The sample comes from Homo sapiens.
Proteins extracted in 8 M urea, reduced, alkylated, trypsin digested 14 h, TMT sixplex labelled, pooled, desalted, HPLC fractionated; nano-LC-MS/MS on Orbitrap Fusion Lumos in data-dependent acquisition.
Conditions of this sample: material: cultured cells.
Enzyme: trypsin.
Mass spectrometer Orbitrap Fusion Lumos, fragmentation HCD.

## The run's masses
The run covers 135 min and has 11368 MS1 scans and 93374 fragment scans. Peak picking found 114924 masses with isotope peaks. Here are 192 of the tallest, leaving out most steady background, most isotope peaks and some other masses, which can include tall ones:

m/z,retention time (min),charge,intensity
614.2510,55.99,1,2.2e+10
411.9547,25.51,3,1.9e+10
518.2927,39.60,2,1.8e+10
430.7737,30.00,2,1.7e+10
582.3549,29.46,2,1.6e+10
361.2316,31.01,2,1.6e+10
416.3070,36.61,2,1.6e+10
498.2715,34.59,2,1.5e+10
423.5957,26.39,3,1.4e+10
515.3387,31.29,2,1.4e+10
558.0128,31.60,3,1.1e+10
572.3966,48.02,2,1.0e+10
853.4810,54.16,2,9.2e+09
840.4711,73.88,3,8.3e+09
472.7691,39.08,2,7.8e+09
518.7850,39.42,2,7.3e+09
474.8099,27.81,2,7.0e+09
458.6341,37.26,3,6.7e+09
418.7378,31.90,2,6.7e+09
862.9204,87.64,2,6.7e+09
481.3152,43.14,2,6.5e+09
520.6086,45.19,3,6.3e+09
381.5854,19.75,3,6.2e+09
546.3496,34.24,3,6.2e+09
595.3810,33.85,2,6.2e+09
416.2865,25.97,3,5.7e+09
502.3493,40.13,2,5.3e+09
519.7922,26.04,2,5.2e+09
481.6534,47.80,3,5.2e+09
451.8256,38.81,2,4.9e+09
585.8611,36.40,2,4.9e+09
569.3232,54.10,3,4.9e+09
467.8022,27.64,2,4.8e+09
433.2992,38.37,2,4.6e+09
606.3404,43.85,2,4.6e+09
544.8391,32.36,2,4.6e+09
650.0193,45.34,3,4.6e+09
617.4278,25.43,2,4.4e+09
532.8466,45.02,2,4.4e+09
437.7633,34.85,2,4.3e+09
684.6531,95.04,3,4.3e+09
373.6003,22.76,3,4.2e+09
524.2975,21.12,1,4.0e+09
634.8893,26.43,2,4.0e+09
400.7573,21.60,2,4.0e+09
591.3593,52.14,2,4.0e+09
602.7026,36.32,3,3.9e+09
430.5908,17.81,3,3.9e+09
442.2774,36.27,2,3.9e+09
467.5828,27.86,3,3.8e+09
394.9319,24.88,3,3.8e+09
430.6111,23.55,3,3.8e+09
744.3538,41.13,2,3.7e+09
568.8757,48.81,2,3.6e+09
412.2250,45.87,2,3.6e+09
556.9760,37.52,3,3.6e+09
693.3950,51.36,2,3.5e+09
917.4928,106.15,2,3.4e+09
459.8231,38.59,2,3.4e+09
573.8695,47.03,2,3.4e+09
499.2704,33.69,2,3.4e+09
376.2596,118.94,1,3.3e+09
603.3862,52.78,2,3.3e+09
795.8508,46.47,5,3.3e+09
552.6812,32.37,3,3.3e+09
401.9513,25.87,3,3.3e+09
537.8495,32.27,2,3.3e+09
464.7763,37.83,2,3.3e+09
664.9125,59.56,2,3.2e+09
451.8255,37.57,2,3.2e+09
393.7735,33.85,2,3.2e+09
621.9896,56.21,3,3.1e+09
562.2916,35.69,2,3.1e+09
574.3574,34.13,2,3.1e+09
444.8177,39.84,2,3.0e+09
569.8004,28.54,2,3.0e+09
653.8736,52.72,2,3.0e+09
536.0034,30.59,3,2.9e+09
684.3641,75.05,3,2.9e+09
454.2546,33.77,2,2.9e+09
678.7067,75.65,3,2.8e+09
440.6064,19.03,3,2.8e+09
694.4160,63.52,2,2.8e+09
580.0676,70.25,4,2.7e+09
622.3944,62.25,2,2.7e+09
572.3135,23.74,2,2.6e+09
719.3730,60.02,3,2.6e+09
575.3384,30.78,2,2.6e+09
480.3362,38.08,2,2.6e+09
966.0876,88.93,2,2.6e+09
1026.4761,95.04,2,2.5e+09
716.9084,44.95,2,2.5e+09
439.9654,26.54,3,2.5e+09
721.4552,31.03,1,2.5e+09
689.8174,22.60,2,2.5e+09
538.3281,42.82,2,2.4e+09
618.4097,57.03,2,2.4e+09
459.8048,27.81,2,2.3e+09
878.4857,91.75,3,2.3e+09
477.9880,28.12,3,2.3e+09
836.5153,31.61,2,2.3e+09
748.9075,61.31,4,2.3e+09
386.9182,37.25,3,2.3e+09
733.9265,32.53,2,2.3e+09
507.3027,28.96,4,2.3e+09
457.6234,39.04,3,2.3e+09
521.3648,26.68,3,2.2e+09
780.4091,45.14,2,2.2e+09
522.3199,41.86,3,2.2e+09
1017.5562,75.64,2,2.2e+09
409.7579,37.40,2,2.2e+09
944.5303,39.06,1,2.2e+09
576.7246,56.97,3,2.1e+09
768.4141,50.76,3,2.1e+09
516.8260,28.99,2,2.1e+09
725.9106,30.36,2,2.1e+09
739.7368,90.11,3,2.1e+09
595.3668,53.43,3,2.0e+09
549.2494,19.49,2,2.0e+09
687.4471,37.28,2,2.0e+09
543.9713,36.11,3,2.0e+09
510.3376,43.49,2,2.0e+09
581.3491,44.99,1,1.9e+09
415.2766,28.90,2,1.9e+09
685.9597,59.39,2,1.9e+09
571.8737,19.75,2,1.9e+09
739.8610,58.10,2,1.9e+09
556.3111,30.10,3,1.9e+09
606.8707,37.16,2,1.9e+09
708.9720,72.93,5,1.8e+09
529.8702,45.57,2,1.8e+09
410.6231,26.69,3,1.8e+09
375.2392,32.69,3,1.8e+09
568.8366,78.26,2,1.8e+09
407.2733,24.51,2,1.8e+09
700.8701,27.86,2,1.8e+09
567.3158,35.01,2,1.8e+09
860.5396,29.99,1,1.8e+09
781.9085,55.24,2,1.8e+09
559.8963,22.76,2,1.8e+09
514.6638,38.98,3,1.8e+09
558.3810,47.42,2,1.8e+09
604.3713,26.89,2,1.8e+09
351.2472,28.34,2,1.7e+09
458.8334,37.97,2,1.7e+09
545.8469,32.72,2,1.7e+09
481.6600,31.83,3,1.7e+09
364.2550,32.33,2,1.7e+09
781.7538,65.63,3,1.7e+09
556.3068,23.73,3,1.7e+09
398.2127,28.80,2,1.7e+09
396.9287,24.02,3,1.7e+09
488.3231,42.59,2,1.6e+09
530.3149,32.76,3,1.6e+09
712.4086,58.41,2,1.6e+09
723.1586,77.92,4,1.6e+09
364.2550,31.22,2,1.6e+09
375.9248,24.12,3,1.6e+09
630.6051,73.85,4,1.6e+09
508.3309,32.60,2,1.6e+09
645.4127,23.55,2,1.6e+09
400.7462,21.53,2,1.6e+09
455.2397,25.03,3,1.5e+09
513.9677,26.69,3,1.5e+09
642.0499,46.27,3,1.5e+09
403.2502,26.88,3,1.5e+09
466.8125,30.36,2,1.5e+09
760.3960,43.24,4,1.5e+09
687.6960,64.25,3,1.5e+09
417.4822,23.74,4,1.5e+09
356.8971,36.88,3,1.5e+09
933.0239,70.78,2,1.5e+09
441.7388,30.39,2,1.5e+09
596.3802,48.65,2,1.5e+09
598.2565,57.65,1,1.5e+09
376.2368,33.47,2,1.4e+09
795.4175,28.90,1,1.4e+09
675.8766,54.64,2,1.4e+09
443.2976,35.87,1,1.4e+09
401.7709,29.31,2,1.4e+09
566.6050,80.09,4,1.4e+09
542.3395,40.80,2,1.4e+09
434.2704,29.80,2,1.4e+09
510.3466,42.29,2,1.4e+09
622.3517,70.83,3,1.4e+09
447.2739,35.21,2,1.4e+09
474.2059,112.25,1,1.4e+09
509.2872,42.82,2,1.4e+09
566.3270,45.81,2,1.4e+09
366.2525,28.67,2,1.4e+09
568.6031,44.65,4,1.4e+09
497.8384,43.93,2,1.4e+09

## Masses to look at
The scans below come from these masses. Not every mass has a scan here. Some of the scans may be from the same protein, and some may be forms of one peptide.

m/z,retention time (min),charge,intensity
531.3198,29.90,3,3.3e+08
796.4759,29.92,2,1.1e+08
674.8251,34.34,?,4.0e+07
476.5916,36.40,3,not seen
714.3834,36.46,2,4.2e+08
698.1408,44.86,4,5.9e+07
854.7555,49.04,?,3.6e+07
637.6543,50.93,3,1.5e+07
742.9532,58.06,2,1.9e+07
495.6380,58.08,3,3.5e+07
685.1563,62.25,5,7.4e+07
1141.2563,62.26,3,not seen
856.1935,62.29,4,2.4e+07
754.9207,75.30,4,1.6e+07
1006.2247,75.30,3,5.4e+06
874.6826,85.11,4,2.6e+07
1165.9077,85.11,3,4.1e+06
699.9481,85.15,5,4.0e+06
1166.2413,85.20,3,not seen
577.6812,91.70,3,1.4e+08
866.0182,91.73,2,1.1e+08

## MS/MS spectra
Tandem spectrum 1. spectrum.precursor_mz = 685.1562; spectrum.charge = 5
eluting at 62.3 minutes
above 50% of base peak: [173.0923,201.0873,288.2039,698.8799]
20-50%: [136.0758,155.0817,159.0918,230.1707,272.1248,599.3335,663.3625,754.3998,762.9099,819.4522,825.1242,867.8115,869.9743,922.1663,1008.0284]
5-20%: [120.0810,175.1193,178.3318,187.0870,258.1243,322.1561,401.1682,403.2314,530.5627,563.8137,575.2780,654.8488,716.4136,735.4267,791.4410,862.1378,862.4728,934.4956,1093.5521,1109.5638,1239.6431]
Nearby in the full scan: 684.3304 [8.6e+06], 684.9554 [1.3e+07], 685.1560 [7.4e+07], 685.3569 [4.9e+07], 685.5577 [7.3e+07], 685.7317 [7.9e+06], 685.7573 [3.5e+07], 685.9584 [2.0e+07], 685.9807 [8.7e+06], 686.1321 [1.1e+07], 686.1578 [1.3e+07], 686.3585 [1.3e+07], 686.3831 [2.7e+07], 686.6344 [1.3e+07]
Candidate peptides:
  AEAEAWYQTK(tmt)FETLQAQAGK(tmt)HGDDLR: 99%
Peak identities: immonium F = 120.08; immonium Y = 136.08; immonium W = 159.09; a2 = 173.09; y1 = 175.12; b2 = 201.09; intact tag = 230.17; int(AW) = 258.12; b3 = 272.12; y2 = 288.20; b4 = 401.17; y3 = 403.23; y8^2+ = 563.81; y5 = 575.28; y9^2+ = 599.33; y10-NH3^2+ = 654.85; y10^2+ = 663.36; y11^2+ = 698.88; int(TK(tmt)FE) = 735.43; y12-NH3^2+ = 754.40; y12^2+ = 762.91; y17^3+ = 791.44; y13^2+ = 819.45; y18^3+ = 825.12; y19^3+ = 867.81; y14^2+ = 869.97; y20^3+ = 922.17; y15^2+ = 934.50; y16^2+ = 1008.03

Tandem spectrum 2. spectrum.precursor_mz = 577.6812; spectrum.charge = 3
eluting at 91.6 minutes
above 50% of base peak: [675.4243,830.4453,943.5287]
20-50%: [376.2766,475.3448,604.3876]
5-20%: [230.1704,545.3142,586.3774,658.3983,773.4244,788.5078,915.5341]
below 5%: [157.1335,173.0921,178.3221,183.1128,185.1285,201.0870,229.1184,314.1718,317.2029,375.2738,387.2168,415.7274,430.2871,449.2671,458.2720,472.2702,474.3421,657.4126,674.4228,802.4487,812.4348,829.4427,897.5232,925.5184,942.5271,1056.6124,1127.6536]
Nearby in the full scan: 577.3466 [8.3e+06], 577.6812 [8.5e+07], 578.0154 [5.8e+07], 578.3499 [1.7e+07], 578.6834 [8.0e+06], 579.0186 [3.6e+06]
Candidate peptides:
  (tmt)-SLDLDGIIAEVK(tmt): 99%
Peak identities: int(IA-CO) = 157.13; int(AE-CO) = 173.09; int(IA) = 185.13; int(AE) = 201.09; int(LD) = 229.12; intact tag = 230.17; int(IAE) = 314.17; b1 = 317.20; y1 = 376.28; b2 = 430.29; y2 = 475.34; b3 = 545.31; y3-H2O = 586.38; y3 = 604.39; y4-H2O = 657.41; b4 = 658.40; y4 = 675.42; b5 = 773.42; y5 = 788.51; a6 = 802.45; b6-H2O = 812.43; b6 = 830.45; a7 = 915.53; b7-H2O = 925.52; b7 = 943.53; b8 = 1056.61; b9 = 1127.65

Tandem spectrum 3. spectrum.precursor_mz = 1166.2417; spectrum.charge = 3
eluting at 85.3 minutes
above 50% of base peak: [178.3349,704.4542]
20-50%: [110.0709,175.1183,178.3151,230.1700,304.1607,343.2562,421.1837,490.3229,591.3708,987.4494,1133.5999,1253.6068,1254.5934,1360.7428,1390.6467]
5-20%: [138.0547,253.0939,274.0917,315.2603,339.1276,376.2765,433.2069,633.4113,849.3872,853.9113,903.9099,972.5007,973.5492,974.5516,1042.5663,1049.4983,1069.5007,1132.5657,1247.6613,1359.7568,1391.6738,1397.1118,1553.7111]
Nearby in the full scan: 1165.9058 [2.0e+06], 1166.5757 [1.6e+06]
Candidate peptides:
  (tmt)-IFTLPGDC(cam)LIYPAHDYHGFTVSTVEEER as its M+1 isotope: 99%
Peak identities: immonium H = 110.07; y1 = 175.12; intact tag = 230.17; int(HD) = 253.09; y2 = 304.16; a1 = 315.26; b1 = 343.26; int(PAHD) = 421.18; y3 = 433.21; b2 = 490.32; b3 = 591.37; b4 = 704.45; y7 = 849.39; b7 = 973.55; b7 M+1 = 974.55; y17^2+ = 987.45; y9 = 1049.50; b8 = 1133.60; y11 = 1253.61; b10 = 1359.76; y12 = 1390.65; y13 = 1553.71

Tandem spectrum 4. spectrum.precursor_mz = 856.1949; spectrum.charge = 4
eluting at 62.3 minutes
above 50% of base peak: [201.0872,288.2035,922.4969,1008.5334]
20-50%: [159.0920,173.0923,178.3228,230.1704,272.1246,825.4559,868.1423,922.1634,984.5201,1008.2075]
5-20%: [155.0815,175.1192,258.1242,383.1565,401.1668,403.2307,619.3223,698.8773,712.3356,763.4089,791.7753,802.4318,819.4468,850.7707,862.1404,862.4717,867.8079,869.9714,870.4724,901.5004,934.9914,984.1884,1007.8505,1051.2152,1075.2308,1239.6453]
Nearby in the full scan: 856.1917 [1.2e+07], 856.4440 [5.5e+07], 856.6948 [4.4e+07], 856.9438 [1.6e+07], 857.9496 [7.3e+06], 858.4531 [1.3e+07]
The same neutral mass as scan 1, at another charge and at about the same time. The peaks in common include scan 1's y1, y2, y3, y11^2+, y13^2+, y14^2+, y19^3+ and y20^3+.
Candidate peptides:
  AEAEAWYQTK(tmt)FETLQAQAGK(tmt)HGDDLR: 99%
Peak identities: immonium W = 159.09; a2 = 173.09; y1 = 175.12; b2 = 201.09; intact tag = 230.17; int(AW) = 258.12; b3 = 272.12; y2 = 288.20; b4-H2O = 383.16; b4 = 401.17; y3 = 403.23; y11^2+ = 698.88; y6 = 712.34; y13^2+ = 819.45; y19^3+ = 867.81; y19^3+ M+1 = 868.14; y14^2+ = 869.97; y14^2+ M+1 = 870.47; y20^3+ = 922.16; y20^3+ M+1 = 922.50; y21^3+ = 984.19; y21^3+ M+1 = 984.52

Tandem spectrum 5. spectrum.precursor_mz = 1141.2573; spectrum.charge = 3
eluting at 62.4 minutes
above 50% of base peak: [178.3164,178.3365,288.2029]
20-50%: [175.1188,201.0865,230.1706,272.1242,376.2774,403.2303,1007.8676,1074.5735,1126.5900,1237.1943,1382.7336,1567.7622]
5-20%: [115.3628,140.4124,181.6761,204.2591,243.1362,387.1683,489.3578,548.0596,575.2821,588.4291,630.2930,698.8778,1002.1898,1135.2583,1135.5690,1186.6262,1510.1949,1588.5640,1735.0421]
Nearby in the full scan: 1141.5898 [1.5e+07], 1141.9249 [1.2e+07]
The same neutral mass as scan 4, at another charge and at about the same time. Recurring here: that scan's b2, b3, y1, y2, y3 and y11^2+.
Candidate peptides:
  AEAEAWYQTK(tmt)FETLQAQAGK(tmt)HGDDLR: 90%
Peak identities: y1 = 175.12; b2 = 201.09; intact tag = 230.17; b3 = 272.12; y2 = 288.20; int(EAW) = 387.17; y3 = 403.23; y5 = 575.28; y11^2+ = 698.88; precursor-H2O^3+ = 1135.26; precursor-NH3^3+ = 1135.57; y18^2+ = 1237.19; y20^2+ = 1382.73

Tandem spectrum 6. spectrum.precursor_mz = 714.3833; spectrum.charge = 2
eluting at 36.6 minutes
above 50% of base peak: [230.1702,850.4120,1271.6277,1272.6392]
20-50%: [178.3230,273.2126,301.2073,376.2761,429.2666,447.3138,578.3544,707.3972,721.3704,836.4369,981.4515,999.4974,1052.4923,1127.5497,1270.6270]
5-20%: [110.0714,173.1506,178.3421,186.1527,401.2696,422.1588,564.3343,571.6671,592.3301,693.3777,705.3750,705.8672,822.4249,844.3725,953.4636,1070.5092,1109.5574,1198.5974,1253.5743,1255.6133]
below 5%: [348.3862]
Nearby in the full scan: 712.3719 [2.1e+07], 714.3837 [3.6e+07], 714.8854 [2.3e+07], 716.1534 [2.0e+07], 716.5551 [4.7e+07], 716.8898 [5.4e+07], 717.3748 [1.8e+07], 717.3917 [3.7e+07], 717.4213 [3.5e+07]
Candidate peptides:
  (tmt)-AQYEEMAK(tmt): 99%
Peak identities: intact tag = 230.17; a1 = 273.21; b1 = 301.21; y1 = 376.28; a2 = 401.27; int(YEE) = 422.16; b2 = 429.27; y2 = 447.31; a3 = 564.33; y3 = 578.35; b3 = 592.33; a4 = 693.38; precursor-H2O^2+ = 705.38; precursor-NH3^2+ = 705.87; y4 = 707.40; b4 = 721.37; a5 = 822.42; y5 = 836.44; b5 = 850.41; a6 = 953.46; b6 = 981.45; y6 = 999.50; b7 = 1052.49; y7-H2O = 1109.56; y7 = 1127.55

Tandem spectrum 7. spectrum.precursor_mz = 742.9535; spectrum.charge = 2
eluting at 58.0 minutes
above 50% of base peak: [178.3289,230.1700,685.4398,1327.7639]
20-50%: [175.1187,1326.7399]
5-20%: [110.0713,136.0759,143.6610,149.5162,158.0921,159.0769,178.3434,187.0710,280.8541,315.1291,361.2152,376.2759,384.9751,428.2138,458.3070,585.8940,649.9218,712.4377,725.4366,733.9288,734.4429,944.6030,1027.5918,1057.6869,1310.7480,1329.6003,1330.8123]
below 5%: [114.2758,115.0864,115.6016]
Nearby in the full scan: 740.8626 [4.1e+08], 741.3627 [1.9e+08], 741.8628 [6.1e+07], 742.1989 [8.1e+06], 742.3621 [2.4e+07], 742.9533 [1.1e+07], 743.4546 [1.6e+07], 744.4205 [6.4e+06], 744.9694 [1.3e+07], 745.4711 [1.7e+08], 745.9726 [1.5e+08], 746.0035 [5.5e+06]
Candidate peptides:
  DAQLIK(tmt)ELGLR: 99%
Peak identities: y1-NH3 = 158.09; a2 = 159.08; y1 = 175.12; b2 = 187.07; intact tag = 230.17; b3 = 315.13; b4 = 428.21; y4 = 458.31; y8^2+ = 585.89; y9^2+ = 649.92; y10^2+ = 685.44; precursor-NH3^2+ = 734.44; y6 = 944.60; b7 = 1027.59; y7 = 1057.69

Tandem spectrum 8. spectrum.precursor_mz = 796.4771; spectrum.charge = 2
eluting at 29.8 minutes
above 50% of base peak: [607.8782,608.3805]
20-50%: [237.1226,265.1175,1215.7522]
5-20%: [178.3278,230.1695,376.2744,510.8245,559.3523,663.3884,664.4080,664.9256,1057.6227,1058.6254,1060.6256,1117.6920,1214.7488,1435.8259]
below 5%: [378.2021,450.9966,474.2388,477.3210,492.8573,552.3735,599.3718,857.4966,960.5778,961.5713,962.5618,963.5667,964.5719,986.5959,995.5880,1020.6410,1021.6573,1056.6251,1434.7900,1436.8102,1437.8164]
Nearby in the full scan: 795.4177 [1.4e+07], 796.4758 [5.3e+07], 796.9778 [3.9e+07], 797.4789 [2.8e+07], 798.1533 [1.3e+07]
Candidate peptides:
  TYIPPK(tmt)GETK(tmt): 99%
Peak identities: intact tag = 230.17; a2 = 237.12; b2 = 265.12; y1 = 376.27; b3 = 378.20; y2 = 477.32; y5^2+ = 510.82; y6^2+ = 559.35; y7-NH3^2+ = 599.37; y7^2+ = 607.88; y7^2+ M+1 = 608.38; y4 = 663.39; b7 = 986.60; y5 = 1020.64; y6 = 1117.69; y7 = 1214.75; y7 M+1 = 1215.75

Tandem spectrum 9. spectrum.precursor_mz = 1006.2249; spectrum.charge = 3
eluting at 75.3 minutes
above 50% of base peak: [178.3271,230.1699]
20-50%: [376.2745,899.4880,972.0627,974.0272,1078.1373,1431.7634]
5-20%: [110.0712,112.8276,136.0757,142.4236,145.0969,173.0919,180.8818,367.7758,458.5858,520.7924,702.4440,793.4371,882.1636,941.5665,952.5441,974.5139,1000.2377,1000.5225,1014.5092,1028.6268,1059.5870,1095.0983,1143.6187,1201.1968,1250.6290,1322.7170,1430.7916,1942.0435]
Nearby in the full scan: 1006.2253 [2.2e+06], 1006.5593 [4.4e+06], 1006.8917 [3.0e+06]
Candidate peptides:
  TAAENEFVVLK(tmt)K(tmt)DVDAAYMSK(tmt): 99%
Peak identities: immonium Y = 136.08; a2 = 145.10; b2 = 173.09; intact tag = 230.17; y1 = 376.27; y10^2+ = 793.44; y6 = 899.49; b13^2+ = 952.54; y11^2+ = 972.06; precursor-H2O^3+ = 1000.24; y7 = 1014.51; b15^2+ = 1059.59; y13^2+ = 1078.14; b16^2+ = 1095.10; y15^2+ = 1201.20

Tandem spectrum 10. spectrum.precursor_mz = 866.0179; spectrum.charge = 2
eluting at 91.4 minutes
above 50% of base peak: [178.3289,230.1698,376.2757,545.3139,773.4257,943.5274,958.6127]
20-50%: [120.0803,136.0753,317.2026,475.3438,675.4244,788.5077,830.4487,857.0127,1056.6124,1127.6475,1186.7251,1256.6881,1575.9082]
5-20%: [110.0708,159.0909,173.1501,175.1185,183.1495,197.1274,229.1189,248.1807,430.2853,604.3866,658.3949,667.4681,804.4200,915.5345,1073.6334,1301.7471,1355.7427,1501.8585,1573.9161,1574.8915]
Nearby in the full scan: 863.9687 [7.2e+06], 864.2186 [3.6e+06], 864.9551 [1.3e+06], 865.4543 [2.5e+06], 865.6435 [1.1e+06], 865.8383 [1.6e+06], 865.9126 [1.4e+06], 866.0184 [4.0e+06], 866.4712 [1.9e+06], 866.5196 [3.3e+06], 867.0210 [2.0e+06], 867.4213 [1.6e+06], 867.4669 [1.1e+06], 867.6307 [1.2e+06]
The same neutral mass as scan 2, at another charge and at about the same time. Shared peaks include that scan's b7, b8, b9, y1, y2, y3, y4 and y5.
Candidate peptides:
  (tmt)-SLDLDGIIAEVK(tmt): 99%
Peak identities: int(LD) = 229.12; intact tag = 230.17; b1 = 317.20; y1 = 376.28; b2 = 430.29; y2 = 475.34; b3 = 545.31; y3 = 604.39; b4 = 658.39; y4 = 675.42; b5 = 773.43; y5 = 788.51; b6 = 830.45; precursor-H2O^2+ = 857.01; a7 = 915.53; b7 = 943.53; y7 = 958.61; b8 = 1056.61; y8 = 1073.63; b9 = 1127.65; y9 = 1186.73; b10 = 1256.69; y10 = 1301.75

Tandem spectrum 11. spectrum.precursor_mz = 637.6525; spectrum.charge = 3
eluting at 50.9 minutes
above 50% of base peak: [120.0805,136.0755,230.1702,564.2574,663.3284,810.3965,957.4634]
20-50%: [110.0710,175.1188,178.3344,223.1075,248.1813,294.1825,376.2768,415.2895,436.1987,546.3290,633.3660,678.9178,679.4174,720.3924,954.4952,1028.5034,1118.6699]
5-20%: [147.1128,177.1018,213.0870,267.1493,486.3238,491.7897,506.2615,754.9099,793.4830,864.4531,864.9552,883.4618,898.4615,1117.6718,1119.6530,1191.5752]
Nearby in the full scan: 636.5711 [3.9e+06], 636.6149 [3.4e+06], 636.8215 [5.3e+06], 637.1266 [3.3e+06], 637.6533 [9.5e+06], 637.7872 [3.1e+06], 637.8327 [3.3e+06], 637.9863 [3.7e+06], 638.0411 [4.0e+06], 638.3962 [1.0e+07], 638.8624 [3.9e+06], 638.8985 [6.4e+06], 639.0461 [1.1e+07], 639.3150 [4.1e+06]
Candidate peptides:
  GK(tmt)MSSYAFFVQTC(cam)R: 99%
Peak identities: immonium F = 120.08; immonium Y = 136.08; y1 = 175.12; intact tag = 230.17; b2 = 415.29; y3 = 436.20; b3 = 546.33; y4 = 564.26; b4 = 633.37; y5 = 663.33; b5 = 720.39; y6 = 810.40; b6 = 883.46; b7 = 954.50; y7 = 957.46; y8 = 1028.50; y9 = 1191.58

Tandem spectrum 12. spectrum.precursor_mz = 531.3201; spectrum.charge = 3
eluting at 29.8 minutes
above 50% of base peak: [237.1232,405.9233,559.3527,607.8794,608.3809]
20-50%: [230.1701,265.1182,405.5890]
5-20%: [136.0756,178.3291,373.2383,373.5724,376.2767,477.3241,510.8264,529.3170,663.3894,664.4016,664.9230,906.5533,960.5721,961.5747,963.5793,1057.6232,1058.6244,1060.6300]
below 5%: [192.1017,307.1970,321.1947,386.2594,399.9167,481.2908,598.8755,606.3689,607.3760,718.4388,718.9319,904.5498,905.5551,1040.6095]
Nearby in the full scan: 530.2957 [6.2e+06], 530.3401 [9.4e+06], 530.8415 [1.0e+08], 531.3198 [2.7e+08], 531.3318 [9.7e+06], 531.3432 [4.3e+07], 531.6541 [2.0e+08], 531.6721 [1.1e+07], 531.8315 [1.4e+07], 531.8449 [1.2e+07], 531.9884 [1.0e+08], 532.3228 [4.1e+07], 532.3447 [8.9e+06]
The same neutral mass as scan 8, in a different charge state and at about the same time. Recurring here: scan 8's b2, y1, y2, y4, y5^2+, y6^2+ and y7^2+.
Candidate peptides:
  TYIPPK(tmt)GETK(tmt): 99%
Peak identities: immonium Y = 136.08; intact tag = 230.17; a2 = 237.12; b2 = 265.12; y1 = 376.28; y7^3+ = 405.59; y7^3+ M+1 = 405.92; y2 = 477.32; y5^2+ = 510.83; y6^2+ = 559.35; y7-H2O^2+ = 598.88; y3 = 606.37; y7^2+ = 607.88; y7^2+ M+1 = 608.38; y4 = 663.39

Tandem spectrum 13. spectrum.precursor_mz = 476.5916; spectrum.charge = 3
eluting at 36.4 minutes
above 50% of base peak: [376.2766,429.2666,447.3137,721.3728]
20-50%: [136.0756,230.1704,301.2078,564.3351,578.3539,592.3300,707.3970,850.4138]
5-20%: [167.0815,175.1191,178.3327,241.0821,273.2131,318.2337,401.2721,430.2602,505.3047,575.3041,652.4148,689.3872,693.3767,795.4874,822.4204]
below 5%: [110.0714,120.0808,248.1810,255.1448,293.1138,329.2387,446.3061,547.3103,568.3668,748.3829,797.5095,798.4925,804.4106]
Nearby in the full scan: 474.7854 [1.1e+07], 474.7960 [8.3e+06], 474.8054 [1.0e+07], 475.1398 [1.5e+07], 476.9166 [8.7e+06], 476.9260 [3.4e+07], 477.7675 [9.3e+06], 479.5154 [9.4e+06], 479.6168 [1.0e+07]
Same neutral mass as scan 6, at another charge and at about the same time. Recurring here: scan 6's b2, b3, b4, b5, y1, y2, y3 and y4.
Candidate peptides:
  (tmt)-AQYEEMAK(tmt): 99%
Peak identities: immonium Y = 136.08; intact tag = 230.17; a1 = 273.21; int(YE) = 293.11; b1 = 301.21; y1 = 376.28; a2 = 401.27; b2 = 429.27; y2 = 447.31; a3 = 564.34; b3-NH3 = 575.30; y3 = 578.35; b3 = 592.33; y4-H2O = 689.39; a4 = 693.38; y4 = 707.40; b4 = 721.37; a5 = 822.42; b5 = 850.41

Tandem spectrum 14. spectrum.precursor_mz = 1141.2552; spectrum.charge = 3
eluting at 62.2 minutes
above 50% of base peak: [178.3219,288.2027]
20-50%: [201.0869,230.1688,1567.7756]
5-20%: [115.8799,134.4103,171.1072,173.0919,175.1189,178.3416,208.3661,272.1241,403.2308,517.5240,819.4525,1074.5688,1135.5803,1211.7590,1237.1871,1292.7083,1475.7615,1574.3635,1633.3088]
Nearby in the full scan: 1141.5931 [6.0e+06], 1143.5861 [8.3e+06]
The same neutral mass as scan 1, at another charge and at about the same time. Recurring here: that scan's b2, b3, y1, y2, y3 and y13^2+.
Candidate peptides:
  AEAEAWYQTK(tmt)FETLQAQAGK(tmt)HGDDLR: 90%
Peak identities: a2 = 173.09; y1 = 175.12; b2 = 201.09; intact tag = 230.17; b3 = 272.12; y2 = 288.20; y3 = 403.23; y13^2+ = 819.45; y24^3+ = 1074.57; precursor-NH3^3+ = 1135.58; y18^2+ = 1237.19; y19-NH3^2+ = 1292.71; y21^2+ = 1475.76; b24^2+ = 1567.78

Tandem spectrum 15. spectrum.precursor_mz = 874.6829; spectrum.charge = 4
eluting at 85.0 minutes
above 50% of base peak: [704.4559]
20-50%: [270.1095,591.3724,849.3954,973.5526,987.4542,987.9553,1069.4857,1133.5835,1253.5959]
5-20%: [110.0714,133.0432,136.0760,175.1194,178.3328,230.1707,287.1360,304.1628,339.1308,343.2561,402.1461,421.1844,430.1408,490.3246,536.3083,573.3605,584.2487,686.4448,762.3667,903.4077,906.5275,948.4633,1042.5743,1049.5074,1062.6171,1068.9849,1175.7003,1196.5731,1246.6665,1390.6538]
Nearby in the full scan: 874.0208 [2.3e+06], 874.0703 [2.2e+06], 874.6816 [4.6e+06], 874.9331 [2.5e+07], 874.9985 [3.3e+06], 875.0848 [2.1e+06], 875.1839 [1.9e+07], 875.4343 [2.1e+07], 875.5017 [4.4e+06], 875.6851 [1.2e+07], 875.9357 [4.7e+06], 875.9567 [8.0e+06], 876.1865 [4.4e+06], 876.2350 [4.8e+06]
Candidate peptides:
  (tmt)-IFTLPGDC(cam)LIYPAHDYHGFTVSTVEEER: 99%
Peak identities: immonium H = 110.07; immonium C(cam) = 133.04; immonium Y = 136.08; y1 = 175.12; intact tag = 230.17; int(PGD) = 270.11; y2-NH3 = 287.14; y2 = 304.16; b1 = 343.26; int(PAHD) = 421.18; int(PGDC(cam)) = 430.14; b2 = 490.32; b3-H2O = 573.36; int(PAHDY) = 584.25; b3 = 591.37; b4-H2O = 686.44; b4 = 704.46; y6 = 762.37; y7 = 849.40; y15^2+ = 903.41; y8 = 948.46; b7 = 973.55; y17^2+ = 987.45; y17^2+ M+1 = 987.96; y9 = 1049.51; y18^2+ = 1068.98; y18^2+ M+1 = 1069.49; b8 = 1133.58; y10 = 1196.57; b9 = 1246.67; y11 = 1253.60; y12 = 1390.65

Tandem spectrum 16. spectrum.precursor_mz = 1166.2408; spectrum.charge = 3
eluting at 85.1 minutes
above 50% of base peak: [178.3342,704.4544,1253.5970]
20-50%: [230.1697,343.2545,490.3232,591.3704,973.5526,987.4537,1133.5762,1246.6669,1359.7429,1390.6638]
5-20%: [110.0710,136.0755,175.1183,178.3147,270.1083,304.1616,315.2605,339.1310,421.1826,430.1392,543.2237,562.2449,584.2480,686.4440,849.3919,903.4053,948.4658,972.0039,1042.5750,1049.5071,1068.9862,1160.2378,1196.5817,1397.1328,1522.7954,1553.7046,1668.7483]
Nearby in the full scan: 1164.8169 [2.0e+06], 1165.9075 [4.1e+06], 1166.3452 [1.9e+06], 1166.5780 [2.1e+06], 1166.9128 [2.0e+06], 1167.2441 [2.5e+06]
Candidate peptides:
  (tmt)-IFTLPGDC(cam)LIYPAHDYHGFTVSTVEEER as its M+1 isotope: 99%
Peak identities: immonium H = 110.07; immonium Y = 136.08; y1 = 175.12; intact tag = 230.17; int(PGD) = 270.11; y2 = 304.16; a1 = 315.26; b1 = 343.25; int(PAHD) = 421.18; int(PGDC(cam)) = 430.14; b2 = 490.32; int(PGDC(cam)L) = 543.22; y4 = 562.24; int(PAHDY) = 584.25; b3 = 591.37; b4-H2O = 686.44; b4 = 704.45; y7 = 849.39; y15^2+ = 903.41; y8 = 948.47; b15^2+ = 972.00; b7 = 973.55; y17^2+ = 987.45; y9 = 1049.51; y18^2+ = 1068.99; b8 = 1133.58; precursor-NH3^3+ = 1160.24; y10 = 1196.58; b9 = 1246.67; y11 = 1253.60; b10 = 1359.74; y12 = 1390.66; b11 = 1522.80; y13 = 1553.70; y14 = 1668.75

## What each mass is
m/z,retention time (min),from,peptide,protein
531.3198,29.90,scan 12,TYIPPK(tmt)GETK(tmt),HMGB1 (or a close relative)
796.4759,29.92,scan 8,TYIPPK(tmt)GETK(tmt),HMGB1 (or a close relative)
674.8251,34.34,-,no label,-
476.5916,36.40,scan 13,(tmt)-AQYEEMAK(tmt),KRT7 (or a close relative)
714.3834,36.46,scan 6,(tmt)-AQYEEMAK(tmt),KRT7 (or a close relative)
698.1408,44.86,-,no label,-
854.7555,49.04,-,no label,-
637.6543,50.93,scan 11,GK(tmt)MSSYAFFVQTC(cam)R,HMGB1 (or a close relative)
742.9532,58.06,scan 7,DAQLIK(tmt)ELGLR,ETHE1
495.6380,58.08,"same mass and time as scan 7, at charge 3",DAQLIK(tmt)ELGLR,ETHE1
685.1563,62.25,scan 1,AEAEAWYQTK(tmt)FETLQAQAGK(tmt)HGDDLR,KRT7 (or a close relative)
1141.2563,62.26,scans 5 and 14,AEAEAWYQTK(tmt)FETLQAQAGK(tmt)HGDDLR,KRT7 (or a close relative)
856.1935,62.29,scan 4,AEAEAWYQTK(tmt)FETLQAQAGK(tmt)HGDDLR,KRT7 (or a close relative)
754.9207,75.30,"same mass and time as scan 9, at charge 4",TAAENEFVVLK(tmt)K(tmt)DVDAAYMSK(tmt),KRT7 (or a close relative)
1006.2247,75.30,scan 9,TAAENEFVVLK(tmt)K(tmt)DVDAAYMSK(tmt),KRT7 (or a close relative)
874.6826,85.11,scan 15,(tmt)-IFTLPGDC(cam)LIYPAHDYHGFTVSTVEEER,ETHE1
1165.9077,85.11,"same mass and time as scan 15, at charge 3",(tmt)-IFTLPGDC(cam)LIYPAHDYHGFTVSTVEEER,ETHE1
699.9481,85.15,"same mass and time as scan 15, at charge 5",(tmt)-IFTLPGDC(cam)LIYPAHDYHGFTVSTVEEER,ETHE1
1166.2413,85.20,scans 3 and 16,(tmt)-IFTLPGDC(cam)LIYPAHDYHGFTVSTVEEER as its M+1 isotope,ETHE1
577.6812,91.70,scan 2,(tmt)-SLDLDGIIAEVK(tmt),KRT7 (or a close relative)
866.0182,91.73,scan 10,(tmt)-SLDLDGIIAEVK(tmt),KRT7 (or a close relative)

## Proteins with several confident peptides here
- Scans 1, 2, 4, 5, 6, 9, 10, 13 and 14: 4 peptides of Keratin, type II cytoskeletal 7 (KRT7, P08729). These scans cover residues 188-208, 254-273 and 277-302 of its 469 residues.
- Scans 3, 7, 15 and 16: 2 peptides of Persulfide dioxygenase ETHE1, mitochondrial (ETHE1, O95571). These scans cover residues 61-71 and 182-209 of its 254 residues.
- Scans 8, 11 and 12: 2 peptides of High mobility group protein B1 (HMGB1, P09429). These scans cover residues 11-24 and 77-86 of its 215 residues. Each could also come from a close relative.